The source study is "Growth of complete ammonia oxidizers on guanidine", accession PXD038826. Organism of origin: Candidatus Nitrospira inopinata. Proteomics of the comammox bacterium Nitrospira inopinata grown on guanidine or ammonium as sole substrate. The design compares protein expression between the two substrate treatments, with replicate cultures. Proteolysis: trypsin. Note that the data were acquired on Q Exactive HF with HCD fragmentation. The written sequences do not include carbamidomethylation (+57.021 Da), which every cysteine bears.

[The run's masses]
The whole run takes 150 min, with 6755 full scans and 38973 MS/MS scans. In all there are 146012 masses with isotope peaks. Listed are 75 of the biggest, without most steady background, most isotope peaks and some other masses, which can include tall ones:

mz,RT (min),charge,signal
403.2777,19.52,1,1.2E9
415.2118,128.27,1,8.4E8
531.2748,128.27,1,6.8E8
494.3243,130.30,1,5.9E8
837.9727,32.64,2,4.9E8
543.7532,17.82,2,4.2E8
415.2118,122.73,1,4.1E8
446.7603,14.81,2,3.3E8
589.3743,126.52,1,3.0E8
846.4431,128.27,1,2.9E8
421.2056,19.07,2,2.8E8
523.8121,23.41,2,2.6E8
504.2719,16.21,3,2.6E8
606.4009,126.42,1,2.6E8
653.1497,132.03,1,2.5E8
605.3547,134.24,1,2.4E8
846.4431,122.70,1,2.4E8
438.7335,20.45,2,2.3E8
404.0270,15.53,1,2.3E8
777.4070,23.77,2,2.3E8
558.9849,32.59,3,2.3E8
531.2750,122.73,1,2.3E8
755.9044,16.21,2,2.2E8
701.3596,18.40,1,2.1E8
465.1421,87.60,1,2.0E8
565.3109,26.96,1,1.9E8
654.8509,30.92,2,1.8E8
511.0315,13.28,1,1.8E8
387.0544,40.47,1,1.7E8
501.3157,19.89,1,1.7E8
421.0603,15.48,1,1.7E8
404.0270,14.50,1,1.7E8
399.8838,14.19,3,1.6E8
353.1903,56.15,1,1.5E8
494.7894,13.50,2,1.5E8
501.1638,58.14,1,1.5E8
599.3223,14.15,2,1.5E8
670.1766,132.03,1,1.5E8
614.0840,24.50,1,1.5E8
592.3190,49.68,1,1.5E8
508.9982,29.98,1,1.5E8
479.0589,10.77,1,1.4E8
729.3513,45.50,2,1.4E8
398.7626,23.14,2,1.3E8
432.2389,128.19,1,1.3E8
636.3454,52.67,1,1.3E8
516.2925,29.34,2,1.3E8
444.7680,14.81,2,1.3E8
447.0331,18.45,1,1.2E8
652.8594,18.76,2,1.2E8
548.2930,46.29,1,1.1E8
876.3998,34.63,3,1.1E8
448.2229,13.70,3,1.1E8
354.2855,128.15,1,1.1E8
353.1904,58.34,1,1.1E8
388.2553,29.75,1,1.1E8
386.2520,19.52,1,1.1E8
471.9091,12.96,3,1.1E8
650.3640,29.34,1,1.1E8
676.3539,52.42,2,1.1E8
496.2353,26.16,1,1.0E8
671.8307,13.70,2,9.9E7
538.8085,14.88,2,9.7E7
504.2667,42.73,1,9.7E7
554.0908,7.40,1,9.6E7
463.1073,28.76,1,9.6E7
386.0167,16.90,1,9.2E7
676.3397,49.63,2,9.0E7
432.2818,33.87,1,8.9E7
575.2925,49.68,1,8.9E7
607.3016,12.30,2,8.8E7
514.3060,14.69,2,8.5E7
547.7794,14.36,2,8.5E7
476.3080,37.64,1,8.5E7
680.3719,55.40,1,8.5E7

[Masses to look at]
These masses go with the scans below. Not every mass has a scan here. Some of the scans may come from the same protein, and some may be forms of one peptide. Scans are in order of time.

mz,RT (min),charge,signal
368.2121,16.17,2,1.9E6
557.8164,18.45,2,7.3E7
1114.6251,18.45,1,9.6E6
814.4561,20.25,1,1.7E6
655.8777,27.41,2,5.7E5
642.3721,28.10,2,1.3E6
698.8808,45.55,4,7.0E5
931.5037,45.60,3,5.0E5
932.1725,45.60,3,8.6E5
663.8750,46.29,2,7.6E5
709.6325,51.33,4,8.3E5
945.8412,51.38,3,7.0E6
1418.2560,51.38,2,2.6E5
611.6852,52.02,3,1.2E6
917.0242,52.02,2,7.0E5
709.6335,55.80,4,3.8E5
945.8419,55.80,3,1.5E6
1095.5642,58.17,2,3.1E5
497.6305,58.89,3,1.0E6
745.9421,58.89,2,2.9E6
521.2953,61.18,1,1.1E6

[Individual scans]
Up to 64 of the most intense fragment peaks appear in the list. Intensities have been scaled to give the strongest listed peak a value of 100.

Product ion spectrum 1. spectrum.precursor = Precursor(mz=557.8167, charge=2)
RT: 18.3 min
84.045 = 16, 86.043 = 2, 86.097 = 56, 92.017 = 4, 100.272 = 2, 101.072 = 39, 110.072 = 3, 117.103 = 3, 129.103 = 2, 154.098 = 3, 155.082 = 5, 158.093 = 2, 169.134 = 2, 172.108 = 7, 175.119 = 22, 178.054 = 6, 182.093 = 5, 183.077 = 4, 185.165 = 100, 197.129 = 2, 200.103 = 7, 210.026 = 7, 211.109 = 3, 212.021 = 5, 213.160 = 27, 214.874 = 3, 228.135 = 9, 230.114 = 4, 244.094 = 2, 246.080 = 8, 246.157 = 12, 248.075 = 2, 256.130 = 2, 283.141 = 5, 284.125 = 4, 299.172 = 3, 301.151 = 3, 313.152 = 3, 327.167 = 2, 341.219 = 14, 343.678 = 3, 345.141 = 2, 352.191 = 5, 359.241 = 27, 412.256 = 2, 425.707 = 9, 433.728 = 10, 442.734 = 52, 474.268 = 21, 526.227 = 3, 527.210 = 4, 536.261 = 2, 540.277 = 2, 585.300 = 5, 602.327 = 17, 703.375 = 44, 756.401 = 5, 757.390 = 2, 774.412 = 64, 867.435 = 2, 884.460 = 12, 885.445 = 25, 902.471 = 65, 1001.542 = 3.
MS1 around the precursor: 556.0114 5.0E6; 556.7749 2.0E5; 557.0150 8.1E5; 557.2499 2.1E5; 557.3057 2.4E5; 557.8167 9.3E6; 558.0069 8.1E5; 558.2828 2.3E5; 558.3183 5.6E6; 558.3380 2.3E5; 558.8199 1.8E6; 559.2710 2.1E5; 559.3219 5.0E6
Match: LVQATQDLAR (firm)
Annotated peaks:
84.045: imm. Q-NH3
86.097: imm. L/I
101.072: imm. Q
158.093: y1-NH3+
172.108: int QA-CO
175.119: y1+
185.165: a2+
200.103: int QA
213.160: b2+
228.135: int VQ
230.114: int TQ
244.094: int QD
246.157: y2+
283.141: int QAT-H2O
299.172: int VQA
301.151: int QAT
341.219: b3+
343.678: y6-NH3++
345.141: int TQD
352.191: y6++
359.241: y3+
412.256: b4+
442.734: y8-H2O++
474.268: y4+
585.300: y5-NH3+
602.327: y5+
703.375: y6+
757.390: y7-NH3+
774.412: y7+
884.460: y8-H2O+
885.445: y8-NH3+
902.471: y8+
1001.542: y9+

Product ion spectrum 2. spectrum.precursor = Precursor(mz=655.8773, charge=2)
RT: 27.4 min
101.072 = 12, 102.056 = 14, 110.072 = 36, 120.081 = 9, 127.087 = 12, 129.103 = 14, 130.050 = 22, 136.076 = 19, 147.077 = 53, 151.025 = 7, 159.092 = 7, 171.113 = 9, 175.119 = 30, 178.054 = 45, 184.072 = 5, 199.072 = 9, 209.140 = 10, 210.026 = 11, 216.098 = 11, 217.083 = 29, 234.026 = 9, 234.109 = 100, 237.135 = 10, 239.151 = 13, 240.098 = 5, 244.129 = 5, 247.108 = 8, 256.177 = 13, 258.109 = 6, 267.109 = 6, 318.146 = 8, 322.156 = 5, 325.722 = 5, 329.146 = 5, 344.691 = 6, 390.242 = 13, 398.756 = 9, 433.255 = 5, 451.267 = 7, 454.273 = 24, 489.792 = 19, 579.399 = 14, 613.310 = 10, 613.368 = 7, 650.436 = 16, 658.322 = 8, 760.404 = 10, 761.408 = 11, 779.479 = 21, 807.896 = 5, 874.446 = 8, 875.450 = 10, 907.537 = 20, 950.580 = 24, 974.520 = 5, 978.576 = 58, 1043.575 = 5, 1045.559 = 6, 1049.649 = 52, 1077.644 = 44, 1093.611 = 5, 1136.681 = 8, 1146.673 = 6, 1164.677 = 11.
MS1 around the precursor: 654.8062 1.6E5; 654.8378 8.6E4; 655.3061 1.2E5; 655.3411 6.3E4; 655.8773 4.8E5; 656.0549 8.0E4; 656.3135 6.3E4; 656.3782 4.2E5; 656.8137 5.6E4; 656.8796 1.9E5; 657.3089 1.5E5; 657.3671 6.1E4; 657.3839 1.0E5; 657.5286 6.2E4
Match: VRPLLAEQAVSQ (firm)
Annotated peaks:
101.072: imm. Q
102.056: imm. E
130.050: y1-NH3+
147.077: y1+
171.113: int AV
216.098: y2-H2O+
217.083: y2-NH3+
234.109: y2+
239.151: b2-NH3+
240.098: int EQ-H2O
256.177: b2+
258.109: int EQ
325.722: b6++
329.146: int AEQ
390.242: b7++
454.273: b8++
489.792: b9++
579.399: b5+
650.436: b6+
779.479: b7+
907.537: b8+
950.580: a9+
978.576: b9+
1049.649: a10+
1077.644: b10+
1136.681: a11+
1146.673: b11-H2O+
1164.677: b11+

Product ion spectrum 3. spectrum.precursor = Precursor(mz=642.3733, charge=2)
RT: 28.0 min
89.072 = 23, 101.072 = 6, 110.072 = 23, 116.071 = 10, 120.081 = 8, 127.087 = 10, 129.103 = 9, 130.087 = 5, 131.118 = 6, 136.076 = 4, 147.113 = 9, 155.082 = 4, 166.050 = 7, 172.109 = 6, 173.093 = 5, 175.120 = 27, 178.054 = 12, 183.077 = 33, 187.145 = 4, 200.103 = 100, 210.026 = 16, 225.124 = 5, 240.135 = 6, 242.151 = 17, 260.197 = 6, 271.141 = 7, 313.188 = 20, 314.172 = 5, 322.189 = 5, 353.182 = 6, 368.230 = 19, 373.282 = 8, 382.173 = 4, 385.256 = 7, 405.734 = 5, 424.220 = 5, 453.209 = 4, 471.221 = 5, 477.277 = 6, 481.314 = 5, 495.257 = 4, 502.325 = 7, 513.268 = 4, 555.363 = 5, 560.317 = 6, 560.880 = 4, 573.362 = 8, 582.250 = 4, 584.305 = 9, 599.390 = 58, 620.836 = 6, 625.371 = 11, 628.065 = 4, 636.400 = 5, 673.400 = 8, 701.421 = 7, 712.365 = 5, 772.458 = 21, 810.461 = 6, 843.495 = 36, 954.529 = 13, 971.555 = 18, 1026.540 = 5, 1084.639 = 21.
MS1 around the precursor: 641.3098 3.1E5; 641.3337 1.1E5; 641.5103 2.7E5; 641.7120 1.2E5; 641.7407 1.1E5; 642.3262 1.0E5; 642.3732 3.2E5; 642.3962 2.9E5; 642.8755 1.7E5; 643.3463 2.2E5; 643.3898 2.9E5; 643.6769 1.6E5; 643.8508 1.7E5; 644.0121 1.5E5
Match: AQLQAAQAELIK (firm)
Annotated peaks:
101.072: imm. Q
129.103: y1-H2O+
130.087: y1-NH3+
147.113: y1+
172.109: a2+
183.077: b2-NH3+
200.103: b2+
242.151: int QL
260.197: y2+
271.141: int QAA
313.188: b3+
314.172: int AEL
373.282: y3+
424.220: b4-NH3+
477.277: y9-H2O++
495.257: b5-NH3+
502.325: y4+
573.362: y5+
701.421: y6+
772.458: y7+
843.495: y8+
954.529: y9-NH3+
971.555: y9+
1084.639: y10+

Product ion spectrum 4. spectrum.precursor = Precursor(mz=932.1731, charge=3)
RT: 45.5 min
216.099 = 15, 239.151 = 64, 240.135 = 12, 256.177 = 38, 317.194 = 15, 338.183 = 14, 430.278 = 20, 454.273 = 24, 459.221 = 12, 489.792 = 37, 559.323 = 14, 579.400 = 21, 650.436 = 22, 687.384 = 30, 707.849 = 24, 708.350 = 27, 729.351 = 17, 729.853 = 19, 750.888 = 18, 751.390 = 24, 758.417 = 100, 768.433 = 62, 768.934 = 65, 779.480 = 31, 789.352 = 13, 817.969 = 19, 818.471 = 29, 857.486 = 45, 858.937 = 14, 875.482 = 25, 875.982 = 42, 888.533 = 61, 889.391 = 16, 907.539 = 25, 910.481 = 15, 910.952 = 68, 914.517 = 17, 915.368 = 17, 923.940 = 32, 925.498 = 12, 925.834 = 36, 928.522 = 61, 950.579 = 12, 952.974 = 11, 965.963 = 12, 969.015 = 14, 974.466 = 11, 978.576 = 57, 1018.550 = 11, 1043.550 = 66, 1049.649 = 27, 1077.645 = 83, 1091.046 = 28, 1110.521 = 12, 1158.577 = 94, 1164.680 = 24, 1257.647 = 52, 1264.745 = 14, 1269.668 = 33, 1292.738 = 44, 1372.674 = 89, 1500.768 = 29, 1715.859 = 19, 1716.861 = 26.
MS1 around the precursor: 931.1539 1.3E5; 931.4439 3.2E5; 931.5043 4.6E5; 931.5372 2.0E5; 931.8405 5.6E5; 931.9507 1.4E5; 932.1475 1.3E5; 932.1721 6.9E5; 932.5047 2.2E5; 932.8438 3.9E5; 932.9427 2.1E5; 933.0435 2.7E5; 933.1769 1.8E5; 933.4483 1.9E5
Match: VRPLLAEQAVSQKDVDDAVAQELAAR picked at isotope +2 (firm)
Annotated peaks:
216.099: int SQ
239.151: b2-NH3+
256.177: b2+
317.194: y3+
430.278: y4+
454.273: b8++
459.221: int SQKD
489.792: b9++
559.323: y5+
579.400: b5+
650.436: b6+
687.384: y6+
750.888: y14++
751.390: y14++ iso1
758.417: y7+
768.433: b14++
768.934: b14++ iso1
779.480: b7+
817.969: b15++
818.471: b15++ iso1
857.486: y8+
875.482: b16++
875.982: b16++ iso1
907.539: b8+
925.498: p-H2O+++
925.834: p-NH3+++
928.522: y9+
950.579: a9+
978.576: b9+
1043.550: y10+
1049.649: a10+
1077.645: b10+
1158.577: y11+
1164.680: b11+
1257.647: y12+
1264.745: a12+
1292.738: b12+
1372.674: y13+
1500.768: y14+
1715.859: y16+
1716.861: y16+ iso1

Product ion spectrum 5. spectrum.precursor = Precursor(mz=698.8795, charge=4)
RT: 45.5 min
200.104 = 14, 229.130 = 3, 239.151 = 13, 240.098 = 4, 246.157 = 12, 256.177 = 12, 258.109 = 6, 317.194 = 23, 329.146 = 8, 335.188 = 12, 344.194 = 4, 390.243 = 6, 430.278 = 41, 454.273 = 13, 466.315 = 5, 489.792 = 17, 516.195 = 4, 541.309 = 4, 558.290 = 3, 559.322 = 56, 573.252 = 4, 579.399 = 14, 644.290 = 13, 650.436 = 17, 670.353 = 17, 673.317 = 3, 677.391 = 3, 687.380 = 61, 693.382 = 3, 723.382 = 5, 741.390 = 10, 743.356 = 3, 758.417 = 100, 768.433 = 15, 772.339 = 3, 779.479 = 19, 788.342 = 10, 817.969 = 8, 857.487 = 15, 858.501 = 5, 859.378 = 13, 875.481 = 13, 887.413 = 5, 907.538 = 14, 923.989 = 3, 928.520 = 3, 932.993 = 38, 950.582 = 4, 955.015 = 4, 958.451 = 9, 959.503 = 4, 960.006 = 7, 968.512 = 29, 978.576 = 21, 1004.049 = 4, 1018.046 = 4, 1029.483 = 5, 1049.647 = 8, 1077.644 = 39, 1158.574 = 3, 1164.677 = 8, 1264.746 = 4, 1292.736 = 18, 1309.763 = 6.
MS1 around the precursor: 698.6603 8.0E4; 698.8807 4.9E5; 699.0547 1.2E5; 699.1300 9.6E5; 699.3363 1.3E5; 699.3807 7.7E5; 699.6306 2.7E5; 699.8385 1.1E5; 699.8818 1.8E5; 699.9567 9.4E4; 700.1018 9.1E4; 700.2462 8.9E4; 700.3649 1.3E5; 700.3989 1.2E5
Against scan 2, the neutral mass is about 1481.75 Da heavier. The peaks in common include scan 2's b7+, b7++, b8+, b8++, b9+, b9++, b10+ and b11+.
Match: VRPLLAEQAVSQKDVDDAVAQELAAR (firm)
Annotated peaks:
200.104: int QA
229.130: y2-NH3+
239.151: b2-NH3+
240.098: int EQ-H2O
246.157: y2+
256.177: b2+
258.109: int EQ
317.194: y3+
329.146: int AEQ
335.188: y6-H2O++
344.194: y6++
390.243: b7++
430.278: y4+
454.273: b8++
466.315: b4+
489.792: b9++
541.309: y5-H2O+
559.322: y5+
579.399: b5+
650.436: b6+
670.353: y6-NH3+
687.380: y6+
741.390: y7-NH3+
758.417: y7+
768.433: b14++
779.479: b7+
817.969: b15++
857.487: y8+
875.481: b16++
907.538: b8+
923.989: b17-H2O++
928.520: y9+
932.993: b17++
950.582: a9+
959.503: b18-H2O++
960.006: b18-NH3++
968.512: b18++
978.576: b9+
1018.046: b19++
1049.647: a10+
1077.644: b10+
1158.574: y11+
1164.677: b11+
1264.746: a12+
1292.736: b12+

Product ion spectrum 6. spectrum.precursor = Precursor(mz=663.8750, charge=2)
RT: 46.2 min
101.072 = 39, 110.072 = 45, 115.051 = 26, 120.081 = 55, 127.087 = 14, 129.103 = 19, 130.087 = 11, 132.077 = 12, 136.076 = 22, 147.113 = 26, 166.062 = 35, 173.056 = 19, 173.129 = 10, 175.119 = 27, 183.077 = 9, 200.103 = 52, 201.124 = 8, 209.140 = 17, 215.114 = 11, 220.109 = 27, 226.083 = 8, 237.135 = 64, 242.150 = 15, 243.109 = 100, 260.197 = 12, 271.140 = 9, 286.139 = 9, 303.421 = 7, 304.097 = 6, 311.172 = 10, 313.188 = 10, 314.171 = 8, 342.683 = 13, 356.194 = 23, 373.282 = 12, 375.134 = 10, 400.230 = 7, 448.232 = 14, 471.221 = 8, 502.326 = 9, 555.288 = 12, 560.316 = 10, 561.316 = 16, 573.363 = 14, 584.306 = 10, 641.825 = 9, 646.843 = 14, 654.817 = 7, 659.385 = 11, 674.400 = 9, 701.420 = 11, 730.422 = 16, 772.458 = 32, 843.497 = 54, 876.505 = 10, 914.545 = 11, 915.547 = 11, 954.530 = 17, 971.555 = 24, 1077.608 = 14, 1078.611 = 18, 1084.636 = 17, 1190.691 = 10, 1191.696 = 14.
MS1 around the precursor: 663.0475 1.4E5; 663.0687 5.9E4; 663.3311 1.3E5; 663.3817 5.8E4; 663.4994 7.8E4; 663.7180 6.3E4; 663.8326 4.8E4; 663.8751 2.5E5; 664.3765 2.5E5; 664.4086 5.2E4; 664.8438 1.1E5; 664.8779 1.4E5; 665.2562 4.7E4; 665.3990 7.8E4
Compared with scan 3, this peptide measures about 43.00 Da heavier. The peaks in common include scan 3's y3+, y4+, y5+, y6+, y7+, y8+, y9+ and y10+. Moved by the same mass: scan 3's b2+ to 243.109, b3+ to 356.194.
Match: (+43.01)-AQLQAAQAELIK (fair)
Annotated peaks:
101.072: imm. Q
115.051: b1+
129.103: y1-H2O+
130.087: y1-NH3+
147.113: y1+
215.114: a2+
226.083: b2-NH3+
243.109: b2+
260.197: y2+
271.140: int QAA
313.188: int LQA
314.171: int AEL
356.194: b3+
373.282: y3+
502.326: y4+
555.288: b5+
573.363: y5+
701.420: y6+
772.458: y7+
843.497: y8+
954.530: y9-NH3+
971.555: y9+
1084.636: y10+

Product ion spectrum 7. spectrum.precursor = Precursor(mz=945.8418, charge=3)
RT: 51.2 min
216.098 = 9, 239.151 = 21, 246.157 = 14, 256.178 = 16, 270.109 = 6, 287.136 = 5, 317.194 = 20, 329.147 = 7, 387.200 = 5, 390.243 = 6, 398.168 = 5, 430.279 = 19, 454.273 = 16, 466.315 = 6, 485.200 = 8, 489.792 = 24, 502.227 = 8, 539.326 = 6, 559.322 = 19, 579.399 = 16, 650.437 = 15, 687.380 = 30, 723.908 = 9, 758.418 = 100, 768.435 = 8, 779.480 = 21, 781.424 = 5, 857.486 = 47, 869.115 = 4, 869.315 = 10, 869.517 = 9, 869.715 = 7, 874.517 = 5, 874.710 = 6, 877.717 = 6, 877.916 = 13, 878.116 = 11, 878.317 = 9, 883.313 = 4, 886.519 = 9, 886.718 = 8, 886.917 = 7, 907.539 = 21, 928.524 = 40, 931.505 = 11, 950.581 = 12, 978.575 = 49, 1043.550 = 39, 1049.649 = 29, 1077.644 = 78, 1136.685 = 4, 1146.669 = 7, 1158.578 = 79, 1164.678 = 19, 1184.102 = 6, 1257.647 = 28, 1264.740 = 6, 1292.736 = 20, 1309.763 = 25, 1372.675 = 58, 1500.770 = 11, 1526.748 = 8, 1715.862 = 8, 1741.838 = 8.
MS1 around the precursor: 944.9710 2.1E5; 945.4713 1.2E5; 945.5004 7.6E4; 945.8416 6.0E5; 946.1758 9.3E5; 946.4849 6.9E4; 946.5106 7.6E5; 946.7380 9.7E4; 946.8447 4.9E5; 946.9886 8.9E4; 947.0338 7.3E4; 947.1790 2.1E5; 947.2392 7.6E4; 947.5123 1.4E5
Compared with scan 5, the neutral mass is about 43.01 Da heavier. Recurring here: scan 5's y3+, y4+, y5+, y6+, y7+, y8+, y9+ and y11+.
Match: VRPLLAEQAVSQK(+43.01)DVDDAVAQELAAR (good)
Annotated peaks:
216.098: int SQ
239.151: b2-NH3+
246.157: y2+
256.178: b2+
287.136: int K(+43.01)D
317.194: y3+
329.147: int AEQ
387.200: int SQK(+43.01)
390.243: b7++
430.279: y4+
454.273: b8++
466.315: b4+
489.792: b9++
502.227: int SQK(+43.01)D
539.326: b10++
559.322: y5+
579.399: b5+
650.437: b6+
687.380: y6+
723.908: b13-NH3++
758.418: y7+
779.480: b7+
781.424: b14-NH3++
857.486: y8+
907.539: b8+
928.524: y9+
950.581: a9+
978.575: b9+
1043.550: y10+
1049.649: a10+
1077.644: b10+
1136.685: a11+
1146.669: b11-H2O+
1158.578: y11+
1164.678: b11+
1257.647: y12+
1264.740: a12+
1292.736: b12+
1372.675: y13+
1526.748: y14-NH3+
1741.838: y16-NH3+

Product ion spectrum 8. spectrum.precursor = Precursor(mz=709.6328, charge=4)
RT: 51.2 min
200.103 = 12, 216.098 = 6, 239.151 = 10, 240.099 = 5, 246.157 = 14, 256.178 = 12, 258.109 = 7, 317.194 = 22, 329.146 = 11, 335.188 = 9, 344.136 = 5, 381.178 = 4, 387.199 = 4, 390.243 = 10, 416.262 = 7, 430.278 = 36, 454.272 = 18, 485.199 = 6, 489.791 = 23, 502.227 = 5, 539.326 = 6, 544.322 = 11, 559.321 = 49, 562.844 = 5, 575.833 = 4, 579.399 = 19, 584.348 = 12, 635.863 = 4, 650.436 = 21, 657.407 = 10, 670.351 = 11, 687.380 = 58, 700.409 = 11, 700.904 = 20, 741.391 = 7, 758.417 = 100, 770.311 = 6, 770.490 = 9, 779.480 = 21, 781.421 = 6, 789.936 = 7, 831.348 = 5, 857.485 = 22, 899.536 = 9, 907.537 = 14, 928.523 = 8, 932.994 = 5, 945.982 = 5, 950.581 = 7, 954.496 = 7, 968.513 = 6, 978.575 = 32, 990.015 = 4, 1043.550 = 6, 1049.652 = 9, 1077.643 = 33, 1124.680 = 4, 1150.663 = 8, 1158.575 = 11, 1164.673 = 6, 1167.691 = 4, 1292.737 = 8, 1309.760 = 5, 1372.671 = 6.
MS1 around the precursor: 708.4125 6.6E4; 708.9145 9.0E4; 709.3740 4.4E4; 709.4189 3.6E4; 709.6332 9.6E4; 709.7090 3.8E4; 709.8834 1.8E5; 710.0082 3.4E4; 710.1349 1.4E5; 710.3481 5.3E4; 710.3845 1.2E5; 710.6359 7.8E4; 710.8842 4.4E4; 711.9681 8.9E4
The same neutral mass as scan 7, in a different charge state and at about the same time. Recurring here: scan 7's y5+, y6+, y7+, y8+, y9+, y10+, y11+ and y13+.
Match: VRPLLAEQAVSQK(+43.01)DVDDAVAQELAAR (good)
Annotated peaks:
200.103: int QA
216.098: int SQ
239.151: b2-NH3+
240.099: int EQ-H2O
246.157: y2+
256.178: b2+
258.109: int EQ
317.194: y3+
329.146: int AEQ
335.188: y6-H2O++
387.199: int SQK(+43.01)
390.243: b7++
430.278: y4+
454.272: b8++
489.791: b9++
502.227: int SQK(+43.01)D
539.326: b10++
559.321: y5+
579.399: b5+
650.436: b6+
670.351: y6-NH3+
687.380: y6+
741.391: y7-NH3+
758.417: y7+
779.480: b7+
781.421: b14-NH3++
789.936: b14++
857.485: y8+
907.537: b8+
928.523: y9+
945.982: b17-NH3++
950.581: a9+
954.496: b17++
978.575: b9+
990.015: b18++
1043.550: y10+
1049.652: a10+
1077.643: b10+
1158.575: y11+
1164.673: b11+
1292.737: b12+
1372.671: y13+

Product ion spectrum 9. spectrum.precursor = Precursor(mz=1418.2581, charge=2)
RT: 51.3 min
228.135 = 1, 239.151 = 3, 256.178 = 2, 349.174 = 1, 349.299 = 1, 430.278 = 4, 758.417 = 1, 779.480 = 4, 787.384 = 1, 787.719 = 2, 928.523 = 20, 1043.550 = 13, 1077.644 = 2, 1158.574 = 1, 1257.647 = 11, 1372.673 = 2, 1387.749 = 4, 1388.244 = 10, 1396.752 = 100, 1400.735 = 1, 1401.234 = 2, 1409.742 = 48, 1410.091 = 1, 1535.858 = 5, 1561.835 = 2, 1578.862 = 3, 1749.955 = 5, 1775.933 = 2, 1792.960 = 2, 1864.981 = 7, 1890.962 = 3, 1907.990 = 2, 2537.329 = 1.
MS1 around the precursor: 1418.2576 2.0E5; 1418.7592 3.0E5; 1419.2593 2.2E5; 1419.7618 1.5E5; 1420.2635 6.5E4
Match: unassigned

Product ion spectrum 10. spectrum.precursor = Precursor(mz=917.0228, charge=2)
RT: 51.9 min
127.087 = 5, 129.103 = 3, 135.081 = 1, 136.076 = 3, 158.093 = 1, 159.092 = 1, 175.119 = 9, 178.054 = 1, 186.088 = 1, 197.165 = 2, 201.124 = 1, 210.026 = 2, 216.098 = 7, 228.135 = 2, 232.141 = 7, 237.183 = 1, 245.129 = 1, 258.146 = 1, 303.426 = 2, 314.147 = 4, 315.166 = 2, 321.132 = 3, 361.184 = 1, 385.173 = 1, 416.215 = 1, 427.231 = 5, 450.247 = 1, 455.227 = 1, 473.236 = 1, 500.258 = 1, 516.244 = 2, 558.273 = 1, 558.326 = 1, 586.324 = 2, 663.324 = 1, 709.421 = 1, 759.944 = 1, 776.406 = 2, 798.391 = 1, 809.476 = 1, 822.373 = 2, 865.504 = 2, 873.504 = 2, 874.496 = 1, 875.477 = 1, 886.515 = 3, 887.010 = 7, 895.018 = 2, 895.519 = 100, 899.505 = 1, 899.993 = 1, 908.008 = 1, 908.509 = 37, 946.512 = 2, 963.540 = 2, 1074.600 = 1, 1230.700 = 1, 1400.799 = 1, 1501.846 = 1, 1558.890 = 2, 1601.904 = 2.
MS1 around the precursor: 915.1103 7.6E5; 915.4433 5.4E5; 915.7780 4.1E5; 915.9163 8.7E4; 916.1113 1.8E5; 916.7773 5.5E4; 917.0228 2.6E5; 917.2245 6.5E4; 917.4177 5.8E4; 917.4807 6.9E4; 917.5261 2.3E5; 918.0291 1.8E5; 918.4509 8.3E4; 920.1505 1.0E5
Match: SQVTGILK(+43.01)AVLYREGR (good)
Annotated peaks:
136.076: imm. Y
158.093: y1-NH3+
175.119: y1+
216.098: b2+
232.141: y2+
258.146: int VTG
315.166: b3+
361.184: y3+
416.215: b4+
455.227: b5-H2O+
473.236: b5+
500.258: y4-NH3+
558.326: a6+
586.324: b6+
663.324: y5-NH3+
709.421: y12++
759.944: y13++
776.406: y6-NH3+
809.476: y14++
873.504: y15++
874.496: y7-H2O+
875.477: y7-NH3+
908.509: p-NH3++
946.512: y8-NH3+
963.540: y8+
1230.700: y10-NH3+
1400.799: y12-NH3+
1501.846: y13-NH3+
1601.904: b14+

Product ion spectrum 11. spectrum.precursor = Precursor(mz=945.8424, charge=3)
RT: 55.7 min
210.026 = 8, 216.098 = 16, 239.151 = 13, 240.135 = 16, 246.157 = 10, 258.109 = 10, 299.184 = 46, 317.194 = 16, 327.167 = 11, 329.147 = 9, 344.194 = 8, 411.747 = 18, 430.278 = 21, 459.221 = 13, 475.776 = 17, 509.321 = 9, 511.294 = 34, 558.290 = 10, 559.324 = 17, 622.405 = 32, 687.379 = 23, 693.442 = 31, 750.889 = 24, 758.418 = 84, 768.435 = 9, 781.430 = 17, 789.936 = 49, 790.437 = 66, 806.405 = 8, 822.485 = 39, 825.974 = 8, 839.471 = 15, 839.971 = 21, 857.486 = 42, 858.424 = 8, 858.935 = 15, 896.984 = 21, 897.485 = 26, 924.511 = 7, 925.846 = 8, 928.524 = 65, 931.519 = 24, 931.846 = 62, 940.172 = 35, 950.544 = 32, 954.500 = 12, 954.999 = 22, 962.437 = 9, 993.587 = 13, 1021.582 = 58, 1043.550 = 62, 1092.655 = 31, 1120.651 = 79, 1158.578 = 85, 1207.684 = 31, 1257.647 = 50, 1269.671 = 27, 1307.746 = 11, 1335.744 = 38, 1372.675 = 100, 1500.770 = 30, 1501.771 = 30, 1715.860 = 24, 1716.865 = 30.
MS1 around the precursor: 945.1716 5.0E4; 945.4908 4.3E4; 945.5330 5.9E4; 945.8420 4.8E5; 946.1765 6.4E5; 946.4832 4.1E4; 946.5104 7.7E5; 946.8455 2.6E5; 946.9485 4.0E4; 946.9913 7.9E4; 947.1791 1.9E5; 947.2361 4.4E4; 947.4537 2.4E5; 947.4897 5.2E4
The same precursor as scan 7, but 4 min later. A modification may sit on another residue here, which would move the fragments between the two sites. Recurring here: that scan's y6+, y7+, y8+, y9+, y10+, y11+, y12+ and y13+.
Match: (+43.01)-VRPLLAEQAVSQKDVDDAVAQELAAR (good)
Annotated peaks:
216.098: int SQ
246.157: y2+
258.109: int EQ
299.184: b2+
317.194: y3+
329.147: int AEQ
344.194: y6++
411.747: b7++
430.278: y4+
459.221: int SQKD
475.776: b8++
509.321: b4+
511.294: b9++
559.324: y5+
622.405: b5+
687.379: y6+
693.442: b6+
750.889: y14++
758.418: y7+
781.430: b14-NH3++
789.936: b14++
790.437: b14++ iso1
806.405: y15-NH3++
822.485: b7+
839.471: b15++
839.971: b15++ iso1
857.486: y8+
896.984: b16++
897.485: b16++ iso1
928.524: y9+
940.172: p-NH3+++
950.544: b8+
954.500: b17++
954.999: b17++ iso1
993.587: a9+
1021.582: b9+
1043.550: y10+
1092.655: a10+
1120.651: b10+
1158.578: y11+
1207.684: b11+
1257.647: y12+
1307.746: a12+
1335.744: b12+
1372.675: y13+
1500.770: y14+
1501.771: y14+ iso1
1715.860: y16+
1716.865: y16+ iso1

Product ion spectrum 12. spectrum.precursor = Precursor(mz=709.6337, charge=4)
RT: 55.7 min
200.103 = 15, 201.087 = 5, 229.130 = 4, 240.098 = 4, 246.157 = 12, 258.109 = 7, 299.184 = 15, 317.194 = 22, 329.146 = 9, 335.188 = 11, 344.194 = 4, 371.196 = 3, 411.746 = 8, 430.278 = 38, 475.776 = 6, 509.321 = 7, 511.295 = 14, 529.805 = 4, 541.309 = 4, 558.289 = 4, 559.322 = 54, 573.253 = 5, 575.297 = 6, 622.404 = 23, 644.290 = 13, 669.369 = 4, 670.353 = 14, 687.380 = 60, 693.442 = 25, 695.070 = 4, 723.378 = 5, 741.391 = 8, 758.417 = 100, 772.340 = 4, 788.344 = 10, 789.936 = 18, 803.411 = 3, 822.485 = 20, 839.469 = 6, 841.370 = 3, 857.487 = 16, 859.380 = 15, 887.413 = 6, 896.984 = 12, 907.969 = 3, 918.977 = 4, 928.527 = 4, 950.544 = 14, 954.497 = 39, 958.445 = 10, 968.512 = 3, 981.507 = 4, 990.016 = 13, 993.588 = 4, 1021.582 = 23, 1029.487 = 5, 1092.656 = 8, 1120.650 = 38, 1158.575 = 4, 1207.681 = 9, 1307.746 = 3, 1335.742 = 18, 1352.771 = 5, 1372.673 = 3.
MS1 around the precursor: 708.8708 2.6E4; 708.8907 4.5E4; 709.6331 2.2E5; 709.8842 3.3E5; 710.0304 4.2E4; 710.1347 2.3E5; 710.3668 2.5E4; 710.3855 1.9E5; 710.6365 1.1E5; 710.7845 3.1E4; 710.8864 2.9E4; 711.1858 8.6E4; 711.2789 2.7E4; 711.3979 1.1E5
Same neutral mass as scan 11, at another charge and at about the same time. Recurring here: that scan's y5+, y6+, y6++, y7+, y8+, y9+, y11+ and y13+.
Match: (+43.01)-VRPLLAEQAVSQKDVDDAVAQELAAR (fair)
Annotated peaks:
200.103: int QA
201.087: int AE
229.130: y2-NH3+
240.098: int EQ-H2O
246.157: y2+
258.109: int EQ
299.184: b2+
317.194: y3+
329.146: int AEQ
335.188: y6-H2O++
344.194: y6++
371.196: y7-NH3++
411.746: b7++
430.278: y4+
475.776: b8++
509.321: b4+
511.295: b9++
541.309: y5-H2O+
559.322: y5+
622.404: b5+
669.369: y6-H2O+
670.353: y6-NH3+
687.380: y6+
693.442: b6+
741.391: y7-NH3+
758.417: y7+
789.936: b14++
822.485: b7+
839.469: b15++
857.487: y8+
896.984: b16++
907.969: y17++
928.527: y9+
950.544: b8+
954.497: b17++
981.507: b18-NH3++
990.016: b18++
993.588: a9+
1021.582: b9+
1092.656: a10+
1120.650: b10+
1158.575: y11+
1207.681: b11+
1307.746: a12+
1335.742: b12+
1372.673: y13+

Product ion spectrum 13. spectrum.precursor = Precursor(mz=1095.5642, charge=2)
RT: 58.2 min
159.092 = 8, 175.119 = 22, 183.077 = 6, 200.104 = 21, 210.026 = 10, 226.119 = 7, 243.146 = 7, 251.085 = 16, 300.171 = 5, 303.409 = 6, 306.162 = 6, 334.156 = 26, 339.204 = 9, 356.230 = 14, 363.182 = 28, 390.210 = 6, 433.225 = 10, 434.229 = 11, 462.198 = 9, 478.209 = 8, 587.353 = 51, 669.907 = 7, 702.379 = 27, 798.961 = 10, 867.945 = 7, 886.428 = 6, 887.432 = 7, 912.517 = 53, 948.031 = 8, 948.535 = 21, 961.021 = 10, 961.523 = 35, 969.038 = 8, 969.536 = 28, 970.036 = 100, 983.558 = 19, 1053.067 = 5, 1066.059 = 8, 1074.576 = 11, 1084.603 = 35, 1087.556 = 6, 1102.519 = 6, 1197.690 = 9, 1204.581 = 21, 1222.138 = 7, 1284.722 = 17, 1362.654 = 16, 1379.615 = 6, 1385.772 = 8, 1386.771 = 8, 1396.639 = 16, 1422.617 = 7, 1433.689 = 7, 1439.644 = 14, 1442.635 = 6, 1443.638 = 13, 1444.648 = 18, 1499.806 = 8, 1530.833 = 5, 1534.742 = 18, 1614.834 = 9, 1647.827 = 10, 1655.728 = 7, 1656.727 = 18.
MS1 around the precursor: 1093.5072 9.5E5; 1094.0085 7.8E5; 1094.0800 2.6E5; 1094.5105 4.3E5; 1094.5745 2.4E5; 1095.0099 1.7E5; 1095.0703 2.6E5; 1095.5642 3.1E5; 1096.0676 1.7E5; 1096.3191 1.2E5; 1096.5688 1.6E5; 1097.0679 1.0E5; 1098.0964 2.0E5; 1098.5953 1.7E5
Match: AQFDLDNTSITAPIN(+0.98)GLIER picked at isotope +1 (tentative)
Annotated peaks:
175.119: y1+
183.077: b2-NH3+
200.104: b2+
462.198: b4+
587.353: y5+
702.379: y6+
912.517: y8+
983.558: y9+
1084.603: y10+
1197.690: y11+
1284.722: y12+
1385.772: y13+
1386.771: y13+ iso1
1499.806: y14+
1614.834: y15+

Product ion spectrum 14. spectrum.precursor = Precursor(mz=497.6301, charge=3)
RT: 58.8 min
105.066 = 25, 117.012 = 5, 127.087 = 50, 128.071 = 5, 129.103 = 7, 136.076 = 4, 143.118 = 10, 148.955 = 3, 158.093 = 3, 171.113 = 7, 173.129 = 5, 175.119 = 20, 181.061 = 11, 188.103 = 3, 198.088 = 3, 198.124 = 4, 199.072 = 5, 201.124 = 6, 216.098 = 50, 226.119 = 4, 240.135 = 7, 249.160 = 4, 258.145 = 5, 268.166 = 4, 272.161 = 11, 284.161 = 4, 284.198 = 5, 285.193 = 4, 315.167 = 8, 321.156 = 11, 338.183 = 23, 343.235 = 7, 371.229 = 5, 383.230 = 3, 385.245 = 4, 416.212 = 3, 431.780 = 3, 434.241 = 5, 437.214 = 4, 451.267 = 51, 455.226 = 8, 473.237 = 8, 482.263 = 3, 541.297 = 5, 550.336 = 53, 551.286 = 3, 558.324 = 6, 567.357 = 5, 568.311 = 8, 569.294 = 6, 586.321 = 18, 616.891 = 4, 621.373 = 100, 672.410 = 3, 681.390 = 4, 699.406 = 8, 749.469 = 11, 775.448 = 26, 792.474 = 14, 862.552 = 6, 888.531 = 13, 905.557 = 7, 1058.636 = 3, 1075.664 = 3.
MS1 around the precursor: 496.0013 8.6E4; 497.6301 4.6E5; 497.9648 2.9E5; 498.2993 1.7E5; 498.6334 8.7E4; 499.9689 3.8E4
Compared with scan 10, the neutral mass is about 342.16 Da lighter. Shared peaks include scan 10's b2+, b3+, b4+, b5+, b6+ and y1+. Shifted by that mass: scan 10's y8+ to 621.373 (y5+ here).
Match: SQVTGILK(+43.01)AVLYR (good)
Annotated peaks:
136.076: imm. Y
143.118: int GI-CO
158.093: y1-NH3+
171.113: int GI
173.129: int VT-CO
175.119: y1+
188.103: a2+
198.088: b2-H2O+
199.072: b2-NH3+
201.124: int VT
216.098: b2+
240.135: int VTG-H2O
258.145: int VTG
272.161: int TGI
284.198: int GIL
285.193: int LK(+43.01)
315.167: b3+
321.156: y2-NH3+
338.183: y2+
371.229: int VTGI
385.245: int TGIL
416.212: b4+
434.241: y3-NH3+
451.267: y3+
455.226: b5-H2O+
473.237: b5+
550.336: y4+
558.324: a6+
568.311: b6-H2O+
569.294: b6-NH3+
586.321: b6+
621.373: y5+
681.390: b7-H2O+
699.406: b7+
775.448: y6-NH3+
792.474: y6+
888.531: y7-NH3+
905.557: y7+
1058.636: y9-NH3+
1075.664: y9+

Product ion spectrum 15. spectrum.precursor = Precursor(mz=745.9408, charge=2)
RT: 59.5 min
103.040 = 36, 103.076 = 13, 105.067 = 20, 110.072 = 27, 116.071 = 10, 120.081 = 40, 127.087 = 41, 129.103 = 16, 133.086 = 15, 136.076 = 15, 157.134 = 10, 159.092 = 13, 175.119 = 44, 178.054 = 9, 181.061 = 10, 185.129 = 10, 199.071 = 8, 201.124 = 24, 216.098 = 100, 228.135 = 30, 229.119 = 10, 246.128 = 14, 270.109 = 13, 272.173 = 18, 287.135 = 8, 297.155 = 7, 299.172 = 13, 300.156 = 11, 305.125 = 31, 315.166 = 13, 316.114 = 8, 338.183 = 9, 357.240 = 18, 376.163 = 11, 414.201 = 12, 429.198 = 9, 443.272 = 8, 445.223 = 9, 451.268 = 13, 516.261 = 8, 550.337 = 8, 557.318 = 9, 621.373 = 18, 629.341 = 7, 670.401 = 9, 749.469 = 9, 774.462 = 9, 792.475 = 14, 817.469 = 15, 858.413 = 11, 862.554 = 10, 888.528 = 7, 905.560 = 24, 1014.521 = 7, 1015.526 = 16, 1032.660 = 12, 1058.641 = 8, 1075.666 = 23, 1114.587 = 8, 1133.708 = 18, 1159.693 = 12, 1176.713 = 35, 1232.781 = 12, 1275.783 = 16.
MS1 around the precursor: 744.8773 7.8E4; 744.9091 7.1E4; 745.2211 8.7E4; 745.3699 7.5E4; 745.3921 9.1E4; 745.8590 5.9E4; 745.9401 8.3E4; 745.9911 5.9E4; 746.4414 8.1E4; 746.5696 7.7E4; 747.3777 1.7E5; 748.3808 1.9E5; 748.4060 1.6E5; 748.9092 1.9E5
The same neutral mass as scan 14, at another charge. Recurring here: scan 14's y1+, y2+, y3+, y4+, y5+, y6+, y7+ and y9+.
Match: SQVTGILK(+43.01)AVLYR (good)
Annotated peaks:
136.076: imm. Y
175.119: y1+
199.071: b2-NH3+
216.098: b2+
297.155: b3-H2O+
315.166: b3+
338.183: y2+
451.268: y3+
550.337: y4+
621.373: y5+
792.475: y6+
888.528: y7-NH3+
905.560: y7+
1058.641: y9-NH3+
1075.666: y9+
1159.693: y10-NH3+
1176.713: y10+
1275.783: y11+

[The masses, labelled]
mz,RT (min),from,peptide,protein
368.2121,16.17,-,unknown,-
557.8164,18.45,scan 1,LVQATQDLAR,ttgA
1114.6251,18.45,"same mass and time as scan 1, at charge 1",LVQATQDLAR,ttgA
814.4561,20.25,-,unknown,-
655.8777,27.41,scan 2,VRPLLAEQAVSQ,ttgA
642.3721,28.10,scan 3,AQLQAAQAELIK,ttgA
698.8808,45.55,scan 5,VRPLLAEQAVSQKDVDDAVAQELAAR,ttgA
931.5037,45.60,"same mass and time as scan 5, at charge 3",VRPLLAEQAVSQKDVDDAVAQELAAR,ttgA
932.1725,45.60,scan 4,VRPLLAEQAVSQKDVDDAVAQELAAR picked at isotope +2,ttgA
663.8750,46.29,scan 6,(+43.01)-AQLQAAQAELIK (uncertain),"ttgA, if the peptide is right"
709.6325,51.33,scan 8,VRPLLAEQAVSQK(+43.01)DVDDAVAQELAAR,ttgA
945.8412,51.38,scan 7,VRPLLAEQAVSQK(+43.01)DVDDAVAQELAAR,ttgA
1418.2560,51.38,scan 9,unknown,-
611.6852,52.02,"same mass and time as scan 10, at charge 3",SQVTGILK(+43.01)AVLYREGR,ttgA
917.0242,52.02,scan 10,SQVTGILK(+43.01)AVLYREGR,ttgA
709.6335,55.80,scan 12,(+43.01)-VRPLLAEQAVSQKDVDDAVAQELAAR (uncertain),"ttgA, if the peptide is right"
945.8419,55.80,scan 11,(+43.01)-VRPLLAEQAVSQKDVDDAVAQELAAR,ttgA
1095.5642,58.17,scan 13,AQFDLDNTSITAPIN(+0.98)GLIER picked at isotope +1 (only a guess),"ttgA, if the peptide is right"
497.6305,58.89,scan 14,SQVTGILK(+43.01)AVLYR,ttgA
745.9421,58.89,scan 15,SQVTGILK(+43.01)AVLYR,ttgA
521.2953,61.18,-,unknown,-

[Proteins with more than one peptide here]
- Scans 1, 2, 3, 4, 5, 7, 8, 10, 11, 14 and 15: 6 peptides of Toluene efflux pump periplasmic linker protein TtgA (ttgA, A0A0S4KRY5, Candidatus Nitrospira). These scans cover residues 68-83 and 117-164 of its 401 residues. Scans 6, 12 and 13 may belong here too.